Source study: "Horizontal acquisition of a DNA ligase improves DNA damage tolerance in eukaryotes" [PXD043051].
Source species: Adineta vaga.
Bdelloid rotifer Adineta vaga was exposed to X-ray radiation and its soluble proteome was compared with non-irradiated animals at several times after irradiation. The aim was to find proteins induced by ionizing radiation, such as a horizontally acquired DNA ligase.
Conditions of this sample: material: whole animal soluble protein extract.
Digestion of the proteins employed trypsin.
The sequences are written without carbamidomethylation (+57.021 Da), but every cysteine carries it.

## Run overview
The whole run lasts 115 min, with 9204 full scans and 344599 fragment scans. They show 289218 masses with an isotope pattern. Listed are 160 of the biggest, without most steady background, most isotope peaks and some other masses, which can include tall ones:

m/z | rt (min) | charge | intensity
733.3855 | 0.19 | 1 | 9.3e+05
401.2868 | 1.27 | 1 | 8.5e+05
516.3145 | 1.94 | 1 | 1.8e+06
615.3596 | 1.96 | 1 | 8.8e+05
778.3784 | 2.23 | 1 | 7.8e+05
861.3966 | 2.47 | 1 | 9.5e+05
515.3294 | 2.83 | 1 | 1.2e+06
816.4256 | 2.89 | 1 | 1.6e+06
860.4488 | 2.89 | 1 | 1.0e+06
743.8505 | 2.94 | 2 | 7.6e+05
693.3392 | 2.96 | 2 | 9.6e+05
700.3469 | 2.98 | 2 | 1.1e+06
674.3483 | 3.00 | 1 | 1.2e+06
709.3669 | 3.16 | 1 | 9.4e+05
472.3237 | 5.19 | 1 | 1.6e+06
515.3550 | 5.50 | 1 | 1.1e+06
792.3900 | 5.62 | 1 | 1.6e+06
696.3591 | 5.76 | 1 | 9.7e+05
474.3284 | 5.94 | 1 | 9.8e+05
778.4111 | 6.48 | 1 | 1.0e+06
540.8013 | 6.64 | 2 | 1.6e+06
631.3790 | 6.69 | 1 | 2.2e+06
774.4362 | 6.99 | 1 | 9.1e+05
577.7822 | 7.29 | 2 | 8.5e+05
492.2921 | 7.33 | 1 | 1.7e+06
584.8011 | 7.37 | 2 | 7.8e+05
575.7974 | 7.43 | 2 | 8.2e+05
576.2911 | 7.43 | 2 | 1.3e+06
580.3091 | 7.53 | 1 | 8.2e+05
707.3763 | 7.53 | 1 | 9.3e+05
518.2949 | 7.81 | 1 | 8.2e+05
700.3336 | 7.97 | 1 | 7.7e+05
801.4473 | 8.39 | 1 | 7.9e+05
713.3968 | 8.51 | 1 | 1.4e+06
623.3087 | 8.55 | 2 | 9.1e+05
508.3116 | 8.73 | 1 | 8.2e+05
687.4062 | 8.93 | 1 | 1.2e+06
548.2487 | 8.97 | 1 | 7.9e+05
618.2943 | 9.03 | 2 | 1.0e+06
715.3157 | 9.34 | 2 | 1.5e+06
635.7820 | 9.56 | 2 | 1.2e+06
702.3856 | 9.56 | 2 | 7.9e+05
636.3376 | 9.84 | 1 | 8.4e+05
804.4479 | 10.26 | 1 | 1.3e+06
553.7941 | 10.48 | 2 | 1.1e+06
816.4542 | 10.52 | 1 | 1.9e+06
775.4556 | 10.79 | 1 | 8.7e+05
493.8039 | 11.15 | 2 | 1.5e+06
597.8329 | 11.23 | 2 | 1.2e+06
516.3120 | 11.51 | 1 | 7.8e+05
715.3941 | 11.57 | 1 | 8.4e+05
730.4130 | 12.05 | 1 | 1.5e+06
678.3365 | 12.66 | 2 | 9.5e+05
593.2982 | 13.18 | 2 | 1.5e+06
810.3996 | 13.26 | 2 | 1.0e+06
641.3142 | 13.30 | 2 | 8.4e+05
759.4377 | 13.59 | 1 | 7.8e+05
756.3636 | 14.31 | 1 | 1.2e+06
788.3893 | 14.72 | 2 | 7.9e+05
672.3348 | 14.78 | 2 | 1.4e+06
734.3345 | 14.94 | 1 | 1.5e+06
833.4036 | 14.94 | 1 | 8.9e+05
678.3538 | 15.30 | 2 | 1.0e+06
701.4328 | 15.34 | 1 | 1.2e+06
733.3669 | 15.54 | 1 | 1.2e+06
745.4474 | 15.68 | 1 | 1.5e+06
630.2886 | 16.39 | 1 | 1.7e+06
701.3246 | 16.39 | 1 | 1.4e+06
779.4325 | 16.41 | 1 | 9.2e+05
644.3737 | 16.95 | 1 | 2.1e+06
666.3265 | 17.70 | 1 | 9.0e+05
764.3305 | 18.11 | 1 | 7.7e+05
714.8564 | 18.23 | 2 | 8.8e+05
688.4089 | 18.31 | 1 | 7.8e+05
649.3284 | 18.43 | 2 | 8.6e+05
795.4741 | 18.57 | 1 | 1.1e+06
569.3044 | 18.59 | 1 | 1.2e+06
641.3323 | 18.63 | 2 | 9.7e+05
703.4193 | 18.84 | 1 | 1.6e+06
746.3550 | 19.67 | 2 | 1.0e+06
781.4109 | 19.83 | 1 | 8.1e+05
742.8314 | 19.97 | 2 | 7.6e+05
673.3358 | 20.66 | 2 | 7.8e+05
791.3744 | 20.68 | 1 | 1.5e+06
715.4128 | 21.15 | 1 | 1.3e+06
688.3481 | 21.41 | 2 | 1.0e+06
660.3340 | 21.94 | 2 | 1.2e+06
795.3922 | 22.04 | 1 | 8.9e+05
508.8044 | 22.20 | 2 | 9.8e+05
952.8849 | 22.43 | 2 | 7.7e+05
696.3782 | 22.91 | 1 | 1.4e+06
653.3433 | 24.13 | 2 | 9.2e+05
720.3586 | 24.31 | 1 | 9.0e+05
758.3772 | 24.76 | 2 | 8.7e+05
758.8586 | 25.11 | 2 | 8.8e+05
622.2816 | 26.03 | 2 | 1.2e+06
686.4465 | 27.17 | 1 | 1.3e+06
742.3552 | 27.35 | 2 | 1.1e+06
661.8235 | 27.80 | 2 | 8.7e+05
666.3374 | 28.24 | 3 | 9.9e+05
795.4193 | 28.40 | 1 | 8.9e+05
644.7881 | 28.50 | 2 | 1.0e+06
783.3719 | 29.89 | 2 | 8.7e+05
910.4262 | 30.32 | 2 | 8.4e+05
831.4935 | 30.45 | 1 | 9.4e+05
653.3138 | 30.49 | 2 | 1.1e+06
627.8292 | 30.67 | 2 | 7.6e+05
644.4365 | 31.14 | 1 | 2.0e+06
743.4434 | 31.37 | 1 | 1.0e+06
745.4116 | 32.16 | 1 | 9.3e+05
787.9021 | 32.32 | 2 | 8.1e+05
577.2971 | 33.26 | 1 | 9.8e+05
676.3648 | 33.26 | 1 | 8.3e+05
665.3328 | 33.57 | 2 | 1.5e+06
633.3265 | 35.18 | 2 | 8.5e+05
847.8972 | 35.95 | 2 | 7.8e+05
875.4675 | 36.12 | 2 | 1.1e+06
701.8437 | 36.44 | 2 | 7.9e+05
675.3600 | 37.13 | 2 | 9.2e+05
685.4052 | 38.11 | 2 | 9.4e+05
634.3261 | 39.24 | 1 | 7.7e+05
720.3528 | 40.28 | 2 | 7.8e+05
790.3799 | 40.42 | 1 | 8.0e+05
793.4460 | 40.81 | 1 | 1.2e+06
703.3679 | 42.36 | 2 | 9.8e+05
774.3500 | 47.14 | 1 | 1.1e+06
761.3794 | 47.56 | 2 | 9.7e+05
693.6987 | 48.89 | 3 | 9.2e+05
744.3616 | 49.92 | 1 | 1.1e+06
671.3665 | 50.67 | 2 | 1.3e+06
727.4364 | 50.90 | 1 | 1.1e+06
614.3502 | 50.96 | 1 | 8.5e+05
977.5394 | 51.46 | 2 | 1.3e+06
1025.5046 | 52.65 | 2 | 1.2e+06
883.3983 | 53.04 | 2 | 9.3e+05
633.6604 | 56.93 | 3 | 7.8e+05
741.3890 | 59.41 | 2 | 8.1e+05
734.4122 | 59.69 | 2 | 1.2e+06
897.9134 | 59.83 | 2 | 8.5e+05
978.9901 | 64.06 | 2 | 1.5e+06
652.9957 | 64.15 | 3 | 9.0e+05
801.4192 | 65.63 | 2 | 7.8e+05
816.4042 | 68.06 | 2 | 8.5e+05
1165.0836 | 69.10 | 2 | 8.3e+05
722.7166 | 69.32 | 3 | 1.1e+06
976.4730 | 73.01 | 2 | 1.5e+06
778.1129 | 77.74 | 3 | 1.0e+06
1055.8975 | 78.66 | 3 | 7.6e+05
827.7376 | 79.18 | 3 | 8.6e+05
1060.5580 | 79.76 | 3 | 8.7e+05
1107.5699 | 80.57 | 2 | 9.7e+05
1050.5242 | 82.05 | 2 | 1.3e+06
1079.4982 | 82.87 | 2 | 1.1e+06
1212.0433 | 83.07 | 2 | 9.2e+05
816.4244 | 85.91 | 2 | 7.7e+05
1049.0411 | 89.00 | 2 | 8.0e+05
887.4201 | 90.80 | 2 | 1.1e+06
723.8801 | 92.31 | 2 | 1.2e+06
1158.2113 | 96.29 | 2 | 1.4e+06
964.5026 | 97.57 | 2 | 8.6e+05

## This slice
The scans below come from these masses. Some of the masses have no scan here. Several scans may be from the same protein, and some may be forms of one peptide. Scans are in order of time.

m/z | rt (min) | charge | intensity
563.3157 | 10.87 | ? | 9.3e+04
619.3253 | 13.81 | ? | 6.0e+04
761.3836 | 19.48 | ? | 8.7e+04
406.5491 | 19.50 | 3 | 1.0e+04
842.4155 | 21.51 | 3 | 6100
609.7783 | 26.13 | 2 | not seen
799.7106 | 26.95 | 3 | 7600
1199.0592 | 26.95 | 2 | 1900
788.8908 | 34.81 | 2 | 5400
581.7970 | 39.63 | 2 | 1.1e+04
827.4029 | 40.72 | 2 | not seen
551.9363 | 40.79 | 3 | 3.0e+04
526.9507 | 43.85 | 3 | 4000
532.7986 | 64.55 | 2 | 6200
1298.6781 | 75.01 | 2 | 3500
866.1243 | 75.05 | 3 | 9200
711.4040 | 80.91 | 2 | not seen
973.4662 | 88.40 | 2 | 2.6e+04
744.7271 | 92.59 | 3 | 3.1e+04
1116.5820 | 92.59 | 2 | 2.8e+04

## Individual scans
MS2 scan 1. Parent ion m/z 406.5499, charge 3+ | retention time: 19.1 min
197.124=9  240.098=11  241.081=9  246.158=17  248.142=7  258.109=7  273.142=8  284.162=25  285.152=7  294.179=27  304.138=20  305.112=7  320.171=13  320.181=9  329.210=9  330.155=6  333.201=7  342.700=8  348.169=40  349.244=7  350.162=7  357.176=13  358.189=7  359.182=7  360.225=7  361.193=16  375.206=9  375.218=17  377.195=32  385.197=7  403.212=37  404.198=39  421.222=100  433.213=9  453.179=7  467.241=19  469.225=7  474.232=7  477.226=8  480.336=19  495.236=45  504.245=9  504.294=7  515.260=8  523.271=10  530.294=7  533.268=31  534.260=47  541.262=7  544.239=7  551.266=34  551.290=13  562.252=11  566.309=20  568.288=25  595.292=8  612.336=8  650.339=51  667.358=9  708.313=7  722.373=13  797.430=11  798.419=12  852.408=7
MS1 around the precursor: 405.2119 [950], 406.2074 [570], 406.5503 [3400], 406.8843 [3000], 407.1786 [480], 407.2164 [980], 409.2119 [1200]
Hits:
  MVTHVVQEFK (confidence 40%)
Fragment assignments: 294.179 is y2, 551.290 is y4, 650.339 is y5, 375.218 is y6++, 469.225 is b4, 568.288 is b5, 667.358 is b6, 533.268 is y4-H2O, 534.260 is y4-NH3, 357.176 is internal VQE, 504.245 is internal VQEF

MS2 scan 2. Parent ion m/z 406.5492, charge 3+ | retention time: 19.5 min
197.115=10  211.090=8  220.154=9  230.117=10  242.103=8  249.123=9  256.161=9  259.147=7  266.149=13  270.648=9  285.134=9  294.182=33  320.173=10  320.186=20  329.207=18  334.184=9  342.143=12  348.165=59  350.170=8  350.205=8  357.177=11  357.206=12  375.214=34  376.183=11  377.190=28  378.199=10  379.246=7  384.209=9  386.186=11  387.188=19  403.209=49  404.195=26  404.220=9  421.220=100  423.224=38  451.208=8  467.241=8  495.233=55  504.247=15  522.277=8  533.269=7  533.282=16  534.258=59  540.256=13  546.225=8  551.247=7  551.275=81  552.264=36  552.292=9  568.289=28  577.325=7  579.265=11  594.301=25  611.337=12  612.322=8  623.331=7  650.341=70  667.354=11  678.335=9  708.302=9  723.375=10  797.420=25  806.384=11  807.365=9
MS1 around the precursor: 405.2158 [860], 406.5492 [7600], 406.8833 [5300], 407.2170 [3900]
Hits:
  MVTHVVQEFK (confidence 75%)
Fragment assignments: 294.182 is y2, 423.224 is y3, 551.275 is y4, 650.341 is y5, 375.214 is y6++, 568.289 is b5, 667.354 is b6, 334.184 is b6++, 533.269 is y4-H2O, 534.258 is y4-NH3, 451.208 is b4-H2O, 357.177 is internal VQE, 504.247 is internal VQEF

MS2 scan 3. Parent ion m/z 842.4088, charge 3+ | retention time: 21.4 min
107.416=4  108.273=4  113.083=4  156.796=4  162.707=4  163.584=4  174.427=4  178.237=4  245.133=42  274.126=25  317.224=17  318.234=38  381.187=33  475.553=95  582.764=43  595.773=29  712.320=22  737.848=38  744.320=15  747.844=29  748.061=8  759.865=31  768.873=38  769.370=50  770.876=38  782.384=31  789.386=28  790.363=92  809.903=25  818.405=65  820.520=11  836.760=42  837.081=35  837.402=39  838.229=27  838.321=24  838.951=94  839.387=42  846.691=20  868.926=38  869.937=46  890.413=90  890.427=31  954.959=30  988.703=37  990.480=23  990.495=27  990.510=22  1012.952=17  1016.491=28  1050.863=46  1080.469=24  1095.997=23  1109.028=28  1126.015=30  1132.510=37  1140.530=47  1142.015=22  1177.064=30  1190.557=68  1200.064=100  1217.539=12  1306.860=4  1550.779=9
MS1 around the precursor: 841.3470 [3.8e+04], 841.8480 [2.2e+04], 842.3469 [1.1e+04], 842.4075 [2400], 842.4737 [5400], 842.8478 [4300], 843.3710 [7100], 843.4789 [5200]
Hits:
  KDHINCAHATSSTIVTGDDQGAVK (confidence 90%)
Fragment assignments: 317.224 is y3, 789.386 is y8, 890.427 is y9, 1016.491 is y20++, 381.187 is b3, 839.387 is b7, 712.320 is b13++, 768.873 is b14++, 818.405 is b15++, 868.926 is b16++, 954.959 is b18++, 1140.530 is b22++, 1190.557 is y23-NH3++, 1217.539 is b11-H2O, 759.865 is b14-H2O++, 809.903 is b15-NH3++, 1095.997 is b21-H2O++, 769.370 is b14++ 13C

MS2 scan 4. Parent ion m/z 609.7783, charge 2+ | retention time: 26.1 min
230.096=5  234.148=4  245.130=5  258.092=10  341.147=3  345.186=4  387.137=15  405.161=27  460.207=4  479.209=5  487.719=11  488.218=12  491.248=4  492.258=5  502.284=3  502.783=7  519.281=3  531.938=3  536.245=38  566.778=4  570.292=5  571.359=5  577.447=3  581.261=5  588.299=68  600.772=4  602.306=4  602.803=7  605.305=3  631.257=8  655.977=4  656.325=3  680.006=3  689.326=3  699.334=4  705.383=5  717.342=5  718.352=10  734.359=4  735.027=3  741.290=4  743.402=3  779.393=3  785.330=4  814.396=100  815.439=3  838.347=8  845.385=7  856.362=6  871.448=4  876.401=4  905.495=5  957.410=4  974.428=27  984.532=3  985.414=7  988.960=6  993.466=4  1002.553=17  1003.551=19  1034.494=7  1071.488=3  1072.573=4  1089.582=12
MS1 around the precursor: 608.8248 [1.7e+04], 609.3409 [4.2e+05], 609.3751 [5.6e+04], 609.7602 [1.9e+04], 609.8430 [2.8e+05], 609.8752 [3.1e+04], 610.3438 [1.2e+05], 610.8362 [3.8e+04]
Hits:
  FPCPEPGTEGK (confidence 99%)
Fragment assignments: 491.248 is y5, 588.299 is y6, 717.342 is y7, 814.396 is y8, 974.428 is y9, 487.719 is y9++, 1071.488 is y10, 536.245 is y10++, 245.130 is b2, 405.161 is b3, 631.257 is b5, 785.330 is b7, 570.292 is y6-H2O, 699.334 is y7-H2O, 957.410 is y9-NH3, 479.209 is y9-NH3++, 600.772 is prec-H2O++, 230.096 is internal PC-CO, 258.092 is internal PC, 387.137 is internal CPE, 488.218 is y9++ 13C
Probably co-isolated: KSPSLSVGDISK/2 at m/z 609.34, with 234.148 is y2, 519.281 is y5, 705.383 is y7, 905.495 is y9, 1002.553 is y10, 1089.582 is y11

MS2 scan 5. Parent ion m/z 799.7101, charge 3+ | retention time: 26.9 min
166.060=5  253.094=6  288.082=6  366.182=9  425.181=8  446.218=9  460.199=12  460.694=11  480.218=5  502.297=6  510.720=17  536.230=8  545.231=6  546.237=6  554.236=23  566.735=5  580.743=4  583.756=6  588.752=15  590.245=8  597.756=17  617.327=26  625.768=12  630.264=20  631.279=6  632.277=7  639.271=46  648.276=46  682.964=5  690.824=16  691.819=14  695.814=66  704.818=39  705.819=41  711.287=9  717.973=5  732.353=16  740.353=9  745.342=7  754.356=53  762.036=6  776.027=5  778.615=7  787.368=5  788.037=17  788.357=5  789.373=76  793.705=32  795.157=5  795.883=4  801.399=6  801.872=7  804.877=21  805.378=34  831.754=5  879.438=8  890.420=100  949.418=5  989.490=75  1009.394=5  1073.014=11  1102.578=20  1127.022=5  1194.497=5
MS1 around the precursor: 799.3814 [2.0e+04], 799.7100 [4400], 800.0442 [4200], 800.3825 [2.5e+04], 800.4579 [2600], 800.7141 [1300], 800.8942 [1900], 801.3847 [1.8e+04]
Relative to scan 3, the neutral mass is about 128.10 Da lighter. Recurring here: that scan's y8 and y9. Moved by the same mass, divided by the ion's charge: scan 3's b3 to 253.094 (b2 here), b7 to 711.287 (b6 here), b13++ to 648.276 (b12++ here), b14++ to 704.818 (b13++ here), b15++ to 754.356 (b14++ here).
Hits:
  DHINCAHATSSTIVTGDDQGAVK (confidence 99%)
Fragment assignments: 502.297 is y5, 617.327 is y6, 732.353 is y7, 789.373 is y8, 890.420 is y9, 989.490 is y10, 1102.578 is y11, 879.438 is y18++, 1073.014 is y21++, 253.094 is b2, 366.182 is b3, 480.218 is b4, 711.287 is b6, 460.199 is b8++, 510.720 is b9++, 554.236 is b10++, 1194.497 is b11, 597.756 is b11++, 648.276 is b12++, 704.818 is b13++, 754.356 is b14++, 804.877 is b15++, 545.231 is b10-H2O++, 588.752 is b11-H2O++, 639.271 is b12-H2O++, 695.814 is b13-H2O++, 745.342 is b14-H2O++, 795.883 is b15-H2O++, 793.705 is prec-H2O+++, 288.082 is internal GDD, 805.378 is b15++ 13C

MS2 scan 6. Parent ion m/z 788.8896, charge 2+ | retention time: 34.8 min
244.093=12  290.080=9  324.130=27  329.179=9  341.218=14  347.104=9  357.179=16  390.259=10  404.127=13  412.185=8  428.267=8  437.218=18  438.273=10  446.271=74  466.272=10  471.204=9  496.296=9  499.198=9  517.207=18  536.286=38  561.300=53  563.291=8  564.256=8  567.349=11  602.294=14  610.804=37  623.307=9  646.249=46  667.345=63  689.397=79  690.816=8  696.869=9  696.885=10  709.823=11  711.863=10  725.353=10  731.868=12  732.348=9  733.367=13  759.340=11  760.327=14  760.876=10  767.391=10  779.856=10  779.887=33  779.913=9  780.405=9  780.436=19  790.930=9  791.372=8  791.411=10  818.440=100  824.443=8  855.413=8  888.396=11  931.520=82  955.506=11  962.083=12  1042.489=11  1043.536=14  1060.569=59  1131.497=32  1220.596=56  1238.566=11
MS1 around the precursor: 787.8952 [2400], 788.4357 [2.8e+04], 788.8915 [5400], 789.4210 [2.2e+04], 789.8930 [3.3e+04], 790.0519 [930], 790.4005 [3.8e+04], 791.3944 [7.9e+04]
Hits:
  GGEICEIEKDGTIR (confidence 99%)
Fragment assignments: 446.271 is y4, 561.300 is y5, 689.397 is y6, 818.440 is y7, 931.520 is y8, 466.272 is y8++, 1060.569 is y9, 1220.596 is y10, 610.804 is y10++, 667.345 is y11++, 731.868 is y12++, 244.093 is b3, 357.179 is b4, 517.207 is b5, 646.249 is b6, 759.340 is b7, 1131.497 is b10, 428.267 is y4-H2O, 1043.536 is y9-NH3, 602.294 is y10-NH3++, 499.198 is b5-H2O, 779.887 is prec-H2O++, 290.080 is internal CE

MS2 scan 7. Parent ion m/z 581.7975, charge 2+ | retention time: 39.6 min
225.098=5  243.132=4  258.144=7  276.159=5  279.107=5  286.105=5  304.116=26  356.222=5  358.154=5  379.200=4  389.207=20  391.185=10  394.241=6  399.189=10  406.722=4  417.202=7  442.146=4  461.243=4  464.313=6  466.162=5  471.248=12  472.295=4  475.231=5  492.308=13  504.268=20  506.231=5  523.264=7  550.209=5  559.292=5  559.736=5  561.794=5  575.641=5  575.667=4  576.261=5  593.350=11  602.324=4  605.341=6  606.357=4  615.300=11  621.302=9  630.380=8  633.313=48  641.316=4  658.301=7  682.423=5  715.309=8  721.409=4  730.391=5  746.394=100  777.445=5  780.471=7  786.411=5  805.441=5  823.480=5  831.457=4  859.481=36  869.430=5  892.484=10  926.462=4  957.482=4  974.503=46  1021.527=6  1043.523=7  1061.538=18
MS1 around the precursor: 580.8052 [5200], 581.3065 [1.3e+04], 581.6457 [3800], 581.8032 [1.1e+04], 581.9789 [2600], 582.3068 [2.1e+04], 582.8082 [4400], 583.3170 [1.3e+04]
Hits:
  TSDIIEIDEK (confidence 99%)
Fragment assignments: 276.159 is y2, 391.185 is y3, 504.268 is y4, 633.313 is y5, 746.394 is y6, 859.481 is y7, 974.503 is y8, 1061.538 is y9, 304.116 is b3, 417.202 is b4, 258.144 is y2-H2O, 615.300 is y5-H2O, 957.482 is y8-NH3, 1043.523 is y9-H2O, 286.105 is b3-H2O, 399.189 is b4-H2O, 641.316 is b6-H2O, 869.430 is b8-H2O, 389.207 is a4, 356.222 is internal IIE, 471.248 is internal DIIE
Probably co-isolated: RVHVTQEDFELAVAK/3 at m/z 581.31, with 492.308 is b4, 721.409 is b6, 892.484 is y8, 1021.527 is y9

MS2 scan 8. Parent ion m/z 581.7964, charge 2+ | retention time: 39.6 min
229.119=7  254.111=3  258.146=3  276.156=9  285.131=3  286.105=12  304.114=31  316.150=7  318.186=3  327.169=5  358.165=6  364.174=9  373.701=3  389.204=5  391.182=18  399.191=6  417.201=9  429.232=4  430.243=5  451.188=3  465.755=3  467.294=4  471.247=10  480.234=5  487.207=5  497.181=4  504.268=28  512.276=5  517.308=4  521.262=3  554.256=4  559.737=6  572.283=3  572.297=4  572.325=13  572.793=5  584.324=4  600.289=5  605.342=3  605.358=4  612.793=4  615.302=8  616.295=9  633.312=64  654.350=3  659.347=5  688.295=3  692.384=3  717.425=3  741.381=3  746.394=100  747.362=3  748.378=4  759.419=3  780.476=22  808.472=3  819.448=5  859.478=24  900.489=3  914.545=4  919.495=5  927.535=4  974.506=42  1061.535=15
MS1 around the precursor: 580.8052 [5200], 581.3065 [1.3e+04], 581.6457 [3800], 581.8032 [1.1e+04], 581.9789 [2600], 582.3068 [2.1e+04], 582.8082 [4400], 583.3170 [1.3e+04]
The same precursor as scan 7 and at about the same time. The peaks in common include scan 7's y2, y3, y4, y5, y6, y7, y8 and y9.
Hits:
  TSDIIEIDEK (confidence 99%)
Fragment assignments: 276.156 is y2, 391.182 is y3, 504.268 is y4, 633.312 is y5, 746.394 is y6, 373.701 is y6++, 859.478 is y7, 430.243 is y7++, 974.506 is y8, 1061.535 is y9, 304.114 is b3, 417.201 is b4, 258.146 is y2-H2O, 615.302 is y5-H2O, 286.105 is b3-H2O, 399.191 is b4-H2O, 512.276 is b5-H2O, 389.204 is a4, 572.793 is prec-H2O++, 229.119 is internal DI, 316.150 is internal SDI, 358.165 is internal EID, 429.232 is internal SDII, 471.247 is internal DIIE, 487.207 is internal EIDE

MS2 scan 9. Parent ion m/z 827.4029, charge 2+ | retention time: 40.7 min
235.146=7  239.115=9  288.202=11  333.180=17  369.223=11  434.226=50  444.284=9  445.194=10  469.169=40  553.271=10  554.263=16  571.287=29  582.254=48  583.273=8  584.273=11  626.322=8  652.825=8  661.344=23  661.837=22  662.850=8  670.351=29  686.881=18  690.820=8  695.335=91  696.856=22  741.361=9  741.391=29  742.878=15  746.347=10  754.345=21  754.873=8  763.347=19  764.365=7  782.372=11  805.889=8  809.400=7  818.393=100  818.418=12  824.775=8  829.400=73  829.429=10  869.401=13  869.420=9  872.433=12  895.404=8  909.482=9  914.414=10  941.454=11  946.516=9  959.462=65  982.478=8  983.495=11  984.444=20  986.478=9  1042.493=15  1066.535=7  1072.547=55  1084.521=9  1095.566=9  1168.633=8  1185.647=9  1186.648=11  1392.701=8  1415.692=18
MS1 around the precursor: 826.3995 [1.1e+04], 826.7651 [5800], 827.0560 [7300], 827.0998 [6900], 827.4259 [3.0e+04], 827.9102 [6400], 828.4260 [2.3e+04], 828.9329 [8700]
Hits: no peptide assigned

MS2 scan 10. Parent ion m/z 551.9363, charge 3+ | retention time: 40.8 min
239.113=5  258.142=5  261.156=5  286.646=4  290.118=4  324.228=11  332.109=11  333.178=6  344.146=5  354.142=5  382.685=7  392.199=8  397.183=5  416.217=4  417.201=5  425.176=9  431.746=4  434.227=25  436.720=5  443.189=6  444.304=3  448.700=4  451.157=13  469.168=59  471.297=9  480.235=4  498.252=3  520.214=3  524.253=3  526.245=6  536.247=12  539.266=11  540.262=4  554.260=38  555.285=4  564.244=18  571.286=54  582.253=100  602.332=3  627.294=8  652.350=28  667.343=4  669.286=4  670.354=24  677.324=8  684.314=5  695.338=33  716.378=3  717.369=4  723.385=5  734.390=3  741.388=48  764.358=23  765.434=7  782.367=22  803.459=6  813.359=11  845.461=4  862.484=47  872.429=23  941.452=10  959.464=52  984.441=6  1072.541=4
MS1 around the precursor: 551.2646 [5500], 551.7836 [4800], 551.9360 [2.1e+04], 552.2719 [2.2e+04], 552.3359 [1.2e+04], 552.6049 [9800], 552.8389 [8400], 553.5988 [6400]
Hits: no confident match

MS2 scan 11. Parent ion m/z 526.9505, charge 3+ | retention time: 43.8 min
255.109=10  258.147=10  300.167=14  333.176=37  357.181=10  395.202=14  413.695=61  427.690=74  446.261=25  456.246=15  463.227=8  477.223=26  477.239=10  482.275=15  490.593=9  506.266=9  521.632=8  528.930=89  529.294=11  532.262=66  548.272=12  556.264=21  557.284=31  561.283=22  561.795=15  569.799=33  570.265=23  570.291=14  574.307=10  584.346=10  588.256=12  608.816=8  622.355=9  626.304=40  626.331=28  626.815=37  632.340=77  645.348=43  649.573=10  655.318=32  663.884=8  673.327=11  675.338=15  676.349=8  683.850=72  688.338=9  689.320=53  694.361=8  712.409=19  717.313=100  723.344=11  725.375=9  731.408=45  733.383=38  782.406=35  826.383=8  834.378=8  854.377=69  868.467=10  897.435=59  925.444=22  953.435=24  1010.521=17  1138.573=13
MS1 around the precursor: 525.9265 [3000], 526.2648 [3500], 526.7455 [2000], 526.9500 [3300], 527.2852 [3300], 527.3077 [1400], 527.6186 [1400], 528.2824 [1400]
Hits:
  IVDLQLDHIHGYR (confidence 99%)
Fragment assignments: 395.202 is y3, 532.262 is y4, 645.348 is y5, 782.406 is y6, 897.435 is y7, 1010.521 is y8, 1138.573 is y9, 569.799 is y9++, 626.331 is y10++, 683.850 is y11++, 733.383 is y12++, 561.283 is y9-NH3++, 675.338 is y11-NH3++, 694.361 is b12-NH3++, 456.246 is internal VDLQ

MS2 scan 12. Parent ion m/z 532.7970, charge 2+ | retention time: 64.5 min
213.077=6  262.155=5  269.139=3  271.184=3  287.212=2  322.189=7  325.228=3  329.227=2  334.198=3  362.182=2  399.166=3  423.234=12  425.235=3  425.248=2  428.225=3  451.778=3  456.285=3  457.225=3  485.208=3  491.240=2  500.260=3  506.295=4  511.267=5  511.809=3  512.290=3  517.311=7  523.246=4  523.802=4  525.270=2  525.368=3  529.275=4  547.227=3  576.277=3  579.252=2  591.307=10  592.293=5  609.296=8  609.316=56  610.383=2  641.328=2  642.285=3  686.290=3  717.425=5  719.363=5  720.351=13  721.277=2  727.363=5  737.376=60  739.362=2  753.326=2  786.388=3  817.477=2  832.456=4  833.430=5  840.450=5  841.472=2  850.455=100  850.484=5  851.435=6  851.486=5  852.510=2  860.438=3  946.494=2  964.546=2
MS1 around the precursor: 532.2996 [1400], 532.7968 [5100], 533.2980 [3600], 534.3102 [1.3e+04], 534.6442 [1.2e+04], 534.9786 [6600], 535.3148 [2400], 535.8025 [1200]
Hits:
  TILQWTFR (confidence 99%)
Fragment assignments: 322.189 is y2, 423.234 is y3, 609.316 is y4, 737.376 is y5, 850.455 is y6, 456.285 is b4, 591.307 is y4-H2O, 592.293 is y4-NH3, 719.363 is y5-H2O, 720.351 is y5-NH3, 832.456 is y6-H2O, 833.430 is y6-NH3, 523.802 is prec-H2O++, 529.275 is internal LQWT

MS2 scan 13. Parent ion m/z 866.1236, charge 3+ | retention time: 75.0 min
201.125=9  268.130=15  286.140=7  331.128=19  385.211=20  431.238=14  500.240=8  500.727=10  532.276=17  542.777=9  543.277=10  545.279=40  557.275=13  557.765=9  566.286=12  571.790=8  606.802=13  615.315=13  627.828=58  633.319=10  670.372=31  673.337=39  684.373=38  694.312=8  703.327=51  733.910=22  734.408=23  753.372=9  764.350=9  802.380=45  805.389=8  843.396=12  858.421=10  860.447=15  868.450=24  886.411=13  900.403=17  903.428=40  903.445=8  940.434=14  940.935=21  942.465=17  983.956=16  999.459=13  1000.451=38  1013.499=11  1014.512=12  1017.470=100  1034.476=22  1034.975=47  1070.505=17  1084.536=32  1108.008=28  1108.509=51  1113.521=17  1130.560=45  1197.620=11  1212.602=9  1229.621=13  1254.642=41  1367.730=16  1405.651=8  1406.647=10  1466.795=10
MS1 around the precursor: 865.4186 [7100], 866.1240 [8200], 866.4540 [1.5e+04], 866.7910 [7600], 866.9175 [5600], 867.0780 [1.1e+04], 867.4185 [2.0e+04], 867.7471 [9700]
Hits:
  SNEIVYHVAALGIVLNTEQNQQR (confidence 99%)
Fragment assignments: 431.238 is y3, 545.279 is y4, 673.337 is y5, 802.380 is y6, 903.428 is y7, 1017.470 is y8, 1130.560 is y9, 1229.621 is y10, 615.315 is y10++, 331.128 is b3, 543.277 is b5, 843.396 is b7, 942.465 is b8, 1013.499 is b9, 1084.536 is b10, 542.777 is b10++, 1197.620 is b11, 1254.642 is b12, 627.828 is b12++, 1367.730 is b13, 684.373 is b13++, 1466.795 is b14, 733.910 is b14++, 886.411 is y7-NH3, 999.459 is y8-H2O, 1000.451 is y8-NH3, 500.240 is y8-H2O++, 500.727 is y8-NH3++, 1113.521 is y9-NH3, 557.275 is y9-NH3++, 1212.602 is y10-NH3, 606.802 is y10-NH3++, 860.447 is prec-NH3+++, 734.408 is b14++ 13C

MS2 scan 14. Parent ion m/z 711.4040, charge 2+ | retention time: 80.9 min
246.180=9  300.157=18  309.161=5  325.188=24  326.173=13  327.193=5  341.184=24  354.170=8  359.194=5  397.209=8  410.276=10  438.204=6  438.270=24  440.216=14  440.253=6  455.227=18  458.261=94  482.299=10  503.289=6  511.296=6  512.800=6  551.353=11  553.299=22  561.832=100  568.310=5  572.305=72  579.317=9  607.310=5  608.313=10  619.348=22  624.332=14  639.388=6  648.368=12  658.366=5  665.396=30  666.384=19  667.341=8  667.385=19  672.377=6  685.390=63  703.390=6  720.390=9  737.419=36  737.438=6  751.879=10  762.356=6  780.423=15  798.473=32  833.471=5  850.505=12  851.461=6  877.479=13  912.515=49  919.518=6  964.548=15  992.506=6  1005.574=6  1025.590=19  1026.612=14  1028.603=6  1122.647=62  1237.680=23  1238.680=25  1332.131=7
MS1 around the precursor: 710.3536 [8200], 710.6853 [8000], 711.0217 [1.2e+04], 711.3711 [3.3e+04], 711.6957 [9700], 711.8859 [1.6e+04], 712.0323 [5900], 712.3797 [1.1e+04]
Hits:
  TSAAIQILLNYSK (confidence 65%)
Fragment assignments: 397.209 is y3, 624.332 is y5, 737.419 is y6, 850.505 is y7, 572.305 is b6, 685.390 is b7, 798.473 is b8, 607.310 is y5-NH3, 720.390 is y6-NH3, 833.471 is y7-NH3, 667.385 is b7-H2O

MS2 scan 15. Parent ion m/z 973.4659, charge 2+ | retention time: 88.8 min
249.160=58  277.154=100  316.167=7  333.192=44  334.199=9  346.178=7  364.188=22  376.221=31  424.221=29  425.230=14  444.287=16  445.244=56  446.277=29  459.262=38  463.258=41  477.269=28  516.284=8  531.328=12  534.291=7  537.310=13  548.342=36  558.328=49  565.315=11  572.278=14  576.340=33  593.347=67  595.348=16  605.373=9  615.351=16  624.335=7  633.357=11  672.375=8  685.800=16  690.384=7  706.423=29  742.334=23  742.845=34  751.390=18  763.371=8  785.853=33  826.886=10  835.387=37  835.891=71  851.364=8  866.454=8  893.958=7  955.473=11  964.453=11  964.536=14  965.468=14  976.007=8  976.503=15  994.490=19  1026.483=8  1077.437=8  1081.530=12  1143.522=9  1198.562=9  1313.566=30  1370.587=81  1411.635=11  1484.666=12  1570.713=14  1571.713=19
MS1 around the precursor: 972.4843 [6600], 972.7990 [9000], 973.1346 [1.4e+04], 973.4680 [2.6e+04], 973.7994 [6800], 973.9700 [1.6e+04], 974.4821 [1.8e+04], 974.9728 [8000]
Hits:
  YLVSLGGDDCCIFLWK (confidence 99%)
Fragment assignments: 333.192 is y2, 446.277 is y3, 593.347 is y4, 706.423 is y5, 866.454 is y6, 1026.483 is y7, 1313.566 is y10, 1370.587 is y11, 685.800 is y11++, 742.334 is y12++, 1570.713 is y13, 785.853 is y13++, 835.387 is y14++, 277.154 is b2, 376.221 is b3, 463.258 is b4, 576.340 is b5, 633.357 is b6, 690.384 is b7, 316.167 is y2-NH3, 826.886 is y14-NH3++, 445.244 is b4-H2O, 558.328 is b5-H2O, 615.351 is b6-H2O, 672.375 is b7-H2O, 249.160 is a2, 548.342 is a5, 964.453 is prec-H2O++, 835.891 is y14++ 13C, 1571.713 is y13 13C

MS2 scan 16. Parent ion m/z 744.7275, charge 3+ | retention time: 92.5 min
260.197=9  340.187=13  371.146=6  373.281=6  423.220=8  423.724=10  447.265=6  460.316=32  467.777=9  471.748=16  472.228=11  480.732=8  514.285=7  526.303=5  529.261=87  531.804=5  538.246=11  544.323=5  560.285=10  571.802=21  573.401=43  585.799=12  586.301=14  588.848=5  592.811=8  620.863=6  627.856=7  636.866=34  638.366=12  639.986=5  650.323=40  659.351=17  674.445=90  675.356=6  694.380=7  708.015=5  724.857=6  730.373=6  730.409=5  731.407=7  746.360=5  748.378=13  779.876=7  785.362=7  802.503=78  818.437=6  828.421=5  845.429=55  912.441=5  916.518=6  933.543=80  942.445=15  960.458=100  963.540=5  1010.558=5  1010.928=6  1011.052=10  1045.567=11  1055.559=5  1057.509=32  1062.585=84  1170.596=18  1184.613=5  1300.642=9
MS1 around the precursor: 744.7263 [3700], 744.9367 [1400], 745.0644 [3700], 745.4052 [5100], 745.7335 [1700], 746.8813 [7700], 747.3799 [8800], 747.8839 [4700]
Hits:
  DPPIHVWDPMKME[Dehydrated]TISILK (confidence 80%)
Fragment assignments: 260.197 is y2, 373.281 is y3, 460.316 is y4, 573.401 is y5, 674.445 is y6, 916.518 is y8, 636.866 is y11++, 694.380 is y12++, 1010.558 is y17++, 423.220 is b4, 560.285 is b5, 659.351 is b6, 845.429 is b7, 960.458 is b8, 480.732 is b8++, 1057.509 is b9, 529.261 is b9++, 779.876 is b13++, 627.856 is y11-H2O++, 828.421 is y14-NH3++, 942.445 is b8-H2O, 650.323 is b11-NH3++, 544.323 is internal PPIHV, 730.409 is internal PPIHVW, 748.378 is internal PIHVWD, 1011.052 is y17++ 13C

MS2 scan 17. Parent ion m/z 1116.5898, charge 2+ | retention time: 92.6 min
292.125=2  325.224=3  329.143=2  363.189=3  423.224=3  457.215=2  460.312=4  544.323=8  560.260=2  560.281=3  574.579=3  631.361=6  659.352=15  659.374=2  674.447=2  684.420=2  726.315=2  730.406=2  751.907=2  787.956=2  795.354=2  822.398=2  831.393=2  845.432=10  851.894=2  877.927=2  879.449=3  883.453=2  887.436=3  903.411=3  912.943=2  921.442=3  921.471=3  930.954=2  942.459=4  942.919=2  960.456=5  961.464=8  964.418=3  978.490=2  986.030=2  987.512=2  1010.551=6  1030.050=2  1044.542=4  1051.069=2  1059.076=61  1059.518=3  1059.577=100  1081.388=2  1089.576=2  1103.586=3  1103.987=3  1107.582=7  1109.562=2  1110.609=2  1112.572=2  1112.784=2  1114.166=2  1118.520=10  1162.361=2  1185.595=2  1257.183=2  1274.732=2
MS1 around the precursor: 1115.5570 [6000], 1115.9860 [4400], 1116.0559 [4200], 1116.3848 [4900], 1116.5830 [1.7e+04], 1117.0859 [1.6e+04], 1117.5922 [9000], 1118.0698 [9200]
Hits:
  DPPIHVWDPIKMETISILK (confidence 90%)
Fragment assignments: 460.312 is y4, 674.447 is y6, 1010.551 is y17++, 423.224 is b4, 560.281 is b5, 659.352 is b6, 845.432 is b7, 960.456 is b8, 292.125 is b3-H2O, 942.459 is b8-H2O, 921.471 is b16-H2O++, 978.490 is b17-NH3++, 544.323 is internal PPIHV, 730.406 is internal PPIHVW

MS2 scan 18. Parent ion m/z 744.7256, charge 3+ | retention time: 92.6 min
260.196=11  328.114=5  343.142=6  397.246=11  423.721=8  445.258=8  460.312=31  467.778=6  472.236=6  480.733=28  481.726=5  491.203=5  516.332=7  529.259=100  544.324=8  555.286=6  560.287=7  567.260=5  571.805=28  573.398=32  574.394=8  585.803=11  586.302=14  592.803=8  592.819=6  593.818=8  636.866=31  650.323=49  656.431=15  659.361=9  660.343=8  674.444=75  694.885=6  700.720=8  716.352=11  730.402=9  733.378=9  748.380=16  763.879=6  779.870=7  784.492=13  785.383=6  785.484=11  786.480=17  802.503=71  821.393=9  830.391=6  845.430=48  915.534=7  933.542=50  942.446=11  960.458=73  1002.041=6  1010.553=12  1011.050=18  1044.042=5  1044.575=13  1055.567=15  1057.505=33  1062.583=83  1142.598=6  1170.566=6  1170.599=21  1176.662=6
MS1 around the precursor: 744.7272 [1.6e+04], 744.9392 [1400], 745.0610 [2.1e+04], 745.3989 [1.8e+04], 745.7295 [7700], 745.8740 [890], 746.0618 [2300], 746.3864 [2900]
Hits:
  DPPIHVWDPMKME[Dehydrated]TISILK (confidence 70%)
  DPPIHVWDPMKMET[Dehydrated]ISILK (confidence 10%)
Fragment assignments (top candidate): 260.196 is y2, 460.312 is y4, 573.398 is y5, 674.444 is y6, 785.484 is y7, 636.866 is y11++, 1010.553 is y17++, 560.287 is b5, 659.361 is b6, 845.430 is b7, 960.458 is b8, 480.733 is b8++, 1057.505 is b9, 529.259 is b9++, 779.870 is b13++, 830.391 is b14++, 656.431 is y6-H2O, 1002.041 is y17-NH3++, 942.446 is b8-H2O, 650.323 is b11-NH3++, 821.393 is b14-H2O++, 445.258 is internal PPIH, 544.324 is internal PPIHV, 730.402 is internal PPIHVW, 748.380 is internal PIHVWD, 1011.050 is y17++ 13C

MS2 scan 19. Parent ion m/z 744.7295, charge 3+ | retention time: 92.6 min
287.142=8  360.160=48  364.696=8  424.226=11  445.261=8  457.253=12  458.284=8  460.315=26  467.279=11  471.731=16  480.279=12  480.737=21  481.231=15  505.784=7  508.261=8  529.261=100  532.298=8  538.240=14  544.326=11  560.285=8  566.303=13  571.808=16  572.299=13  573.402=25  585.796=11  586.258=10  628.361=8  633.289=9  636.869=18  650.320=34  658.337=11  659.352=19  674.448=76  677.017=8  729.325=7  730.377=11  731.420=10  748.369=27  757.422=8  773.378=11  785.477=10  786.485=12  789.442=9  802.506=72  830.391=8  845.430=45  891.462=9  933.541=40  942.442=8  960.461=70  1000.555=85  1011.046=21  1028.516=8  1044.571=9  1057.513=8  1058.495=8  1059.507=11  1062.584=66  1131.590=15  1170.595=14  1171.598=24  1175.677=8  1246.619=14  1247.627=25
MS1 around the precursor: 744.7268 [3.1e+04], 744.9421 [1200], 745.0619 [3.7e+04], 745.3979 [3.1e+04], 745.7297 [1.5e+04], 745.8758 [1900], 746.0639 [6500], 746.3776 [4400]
Same neutral mass as scan 17, in a different charge state and at about the same time. Shared peaks include that scan's b5, b6, b7, b8, y4 and y6.
Hits:
  DPPIHVWDPIKMETISILK (confidence 90%)
Fragment assignments: 460.315 is y4, 573.402 is y5, 674.448 is y6, 560.285 is b5, 659.352 is b6, 845.430 is b7, 960.461 is b8, 480.737 is b8++, 1057.513 is b9, 529.261 is b9++, 1170.595 is b10, 585.796 is b10++, 785.477 is y7-H2O, 942.442 is b8-H2O, 471.731 is b8-H2O++, 538.240 is internal HVWD, 544.326 is internal PPIHV

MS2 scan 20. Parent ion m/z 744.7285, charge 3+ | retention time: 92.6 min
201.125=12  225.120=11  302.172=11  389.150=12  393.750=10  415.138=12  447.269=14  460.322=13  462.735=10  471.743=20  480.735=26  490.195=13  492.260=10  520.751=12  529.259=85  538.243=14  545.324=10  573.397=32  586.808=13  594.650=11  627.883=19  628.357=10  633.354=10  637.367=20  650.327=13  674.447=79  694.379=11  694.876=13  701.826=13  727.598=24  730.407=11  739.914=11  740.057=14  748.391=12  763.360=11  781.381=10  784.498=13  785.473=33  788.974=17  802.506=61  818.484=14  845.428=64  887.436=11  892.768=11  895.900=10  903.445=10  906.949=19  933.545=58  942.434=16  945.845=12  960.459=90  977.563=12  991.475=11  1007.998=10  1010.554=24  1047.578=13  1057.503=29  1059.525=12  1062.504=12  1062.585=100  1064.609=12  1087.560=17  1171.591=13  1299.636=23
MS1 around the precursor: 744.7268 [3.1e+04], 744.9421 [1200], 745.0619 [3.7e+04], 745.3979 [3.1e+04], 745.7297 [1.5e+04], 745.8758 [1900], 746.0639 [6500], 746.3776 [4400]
The same neutral mass as scan 17, at another charge and at about the same time. The peaks in common include that scan's b7, b8, y4, y6 and y17++.
Hits:
  DPPIHVWDPIKMETISILK (confidence 80%)
Fragment assignments: 460.322 is y4, 573.397 is y5, 674.447 is y6, 1010.554 is y17++, 845.428 is b7, 960.459 is b8, 480.735 is b8++, 1057.503 is b9, 529.259 is b9++, 785.473 is y7-H2O, 627.883 is y11-H2O++, 942.434 is b8-H2O, 302.172 is internal TIS, 447.269 is internal PIHV, 538.243 is internal HVWD, 633.354 is internal PIHVW, 730.407 is internal PPIHVW

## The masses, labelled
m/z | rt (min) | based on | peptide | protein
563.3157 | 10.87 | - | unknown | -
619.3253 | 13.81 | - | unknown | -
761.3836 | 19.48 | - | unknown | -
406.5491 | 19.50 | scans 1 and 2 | MVTHVVQEFK (uncertain) | -
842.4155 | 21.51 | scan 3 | KDHINCAHATSSTIVTGDDQGAVK | Echinoderm microtubule-associated protein-like 6 (A0A814R7H4)
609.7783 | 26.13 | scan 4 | FPCPEPGTEGK | Echinoderm microtubule-associated protein-like 6 (A0A814R7H4)
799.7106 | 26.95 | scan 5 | DHINCAHATSSTIVTGDDQGAVK | Echinoderm microtubule-associated protein-like 6 (A0A814R7H4)
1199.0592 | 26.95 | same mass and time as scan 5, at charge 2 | DHINCAHATSSTIVTGDDQGAVK | Echinoderm microtubule-associated protein-like 6 (A0A814R7H4)
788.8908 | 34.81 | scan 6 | GGEICEIEKDGTIR | Echinoderm microtubule-associated protein-like 6 (A0A814R7H4)
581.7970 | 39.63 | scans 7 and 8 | TSDIIEIDEK | Echinoderm microtubule-associated protein-like 6 (A0A814R7H4)
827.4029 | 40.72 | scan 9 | unknown | -
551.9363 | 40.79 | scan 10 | unknown | -
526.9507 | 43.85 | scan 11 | IVDLQLDHIHGYR | Echinoderm microtubule-associated protein-like 6 (A0A814R7H4)
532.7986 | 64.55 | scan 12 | TILQWTFR | Echinoderm microtubule-associated protein-like 6 (A0A814R7H4)
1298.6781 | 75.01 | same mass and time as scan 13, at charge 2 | SNEIVYHVAALGIVLNTEQNQQR | Echinoderm microtubule-associated protein-like 6 (A0A814R7H4)
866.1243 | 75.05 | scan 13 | SNEIVYHVAALGIVLNTEQNQQR | Echinoderm microtubule-associated protein-like 6 (A0A814R7H4)
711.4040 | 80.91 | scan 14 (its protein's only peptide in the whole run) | TSAAIQILLNYSK (uncertain) | Cyclic nucleotide-binding domain-containing protein (A0A819DCW8), if the peptide is right (rests on one peptide)
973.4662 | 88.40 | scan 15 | YLVSLGGDDCCIFLWK | Echinoderm microtubule-associated protein-like 6 (A0A814R7H4)
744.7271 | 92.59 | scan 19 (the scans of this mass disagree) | DPPIHVWDPIKMETISILK | a variant or close relative of Echinoderm microtubule-associated protein-like 6 (A0A814R7H4)
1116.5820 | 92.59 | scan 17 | DPPIHVWDPIKMETISILK | a variant or close relative of Echinoderm microtubule-associated protein-like 6 (A0A814R7H4)

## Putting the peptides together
- Scans 3, 4, 5, 6, 7, 8, 11, 12, 13, 15, 17 and 19: 10 peptides of Echinoderm microtubule-associated protein-like 6 (EDS130_LOCUS21528, A0A814R7H4, Adineta ricciae) or of its close relatives. Scans 16, 18 and 20 may belong here too.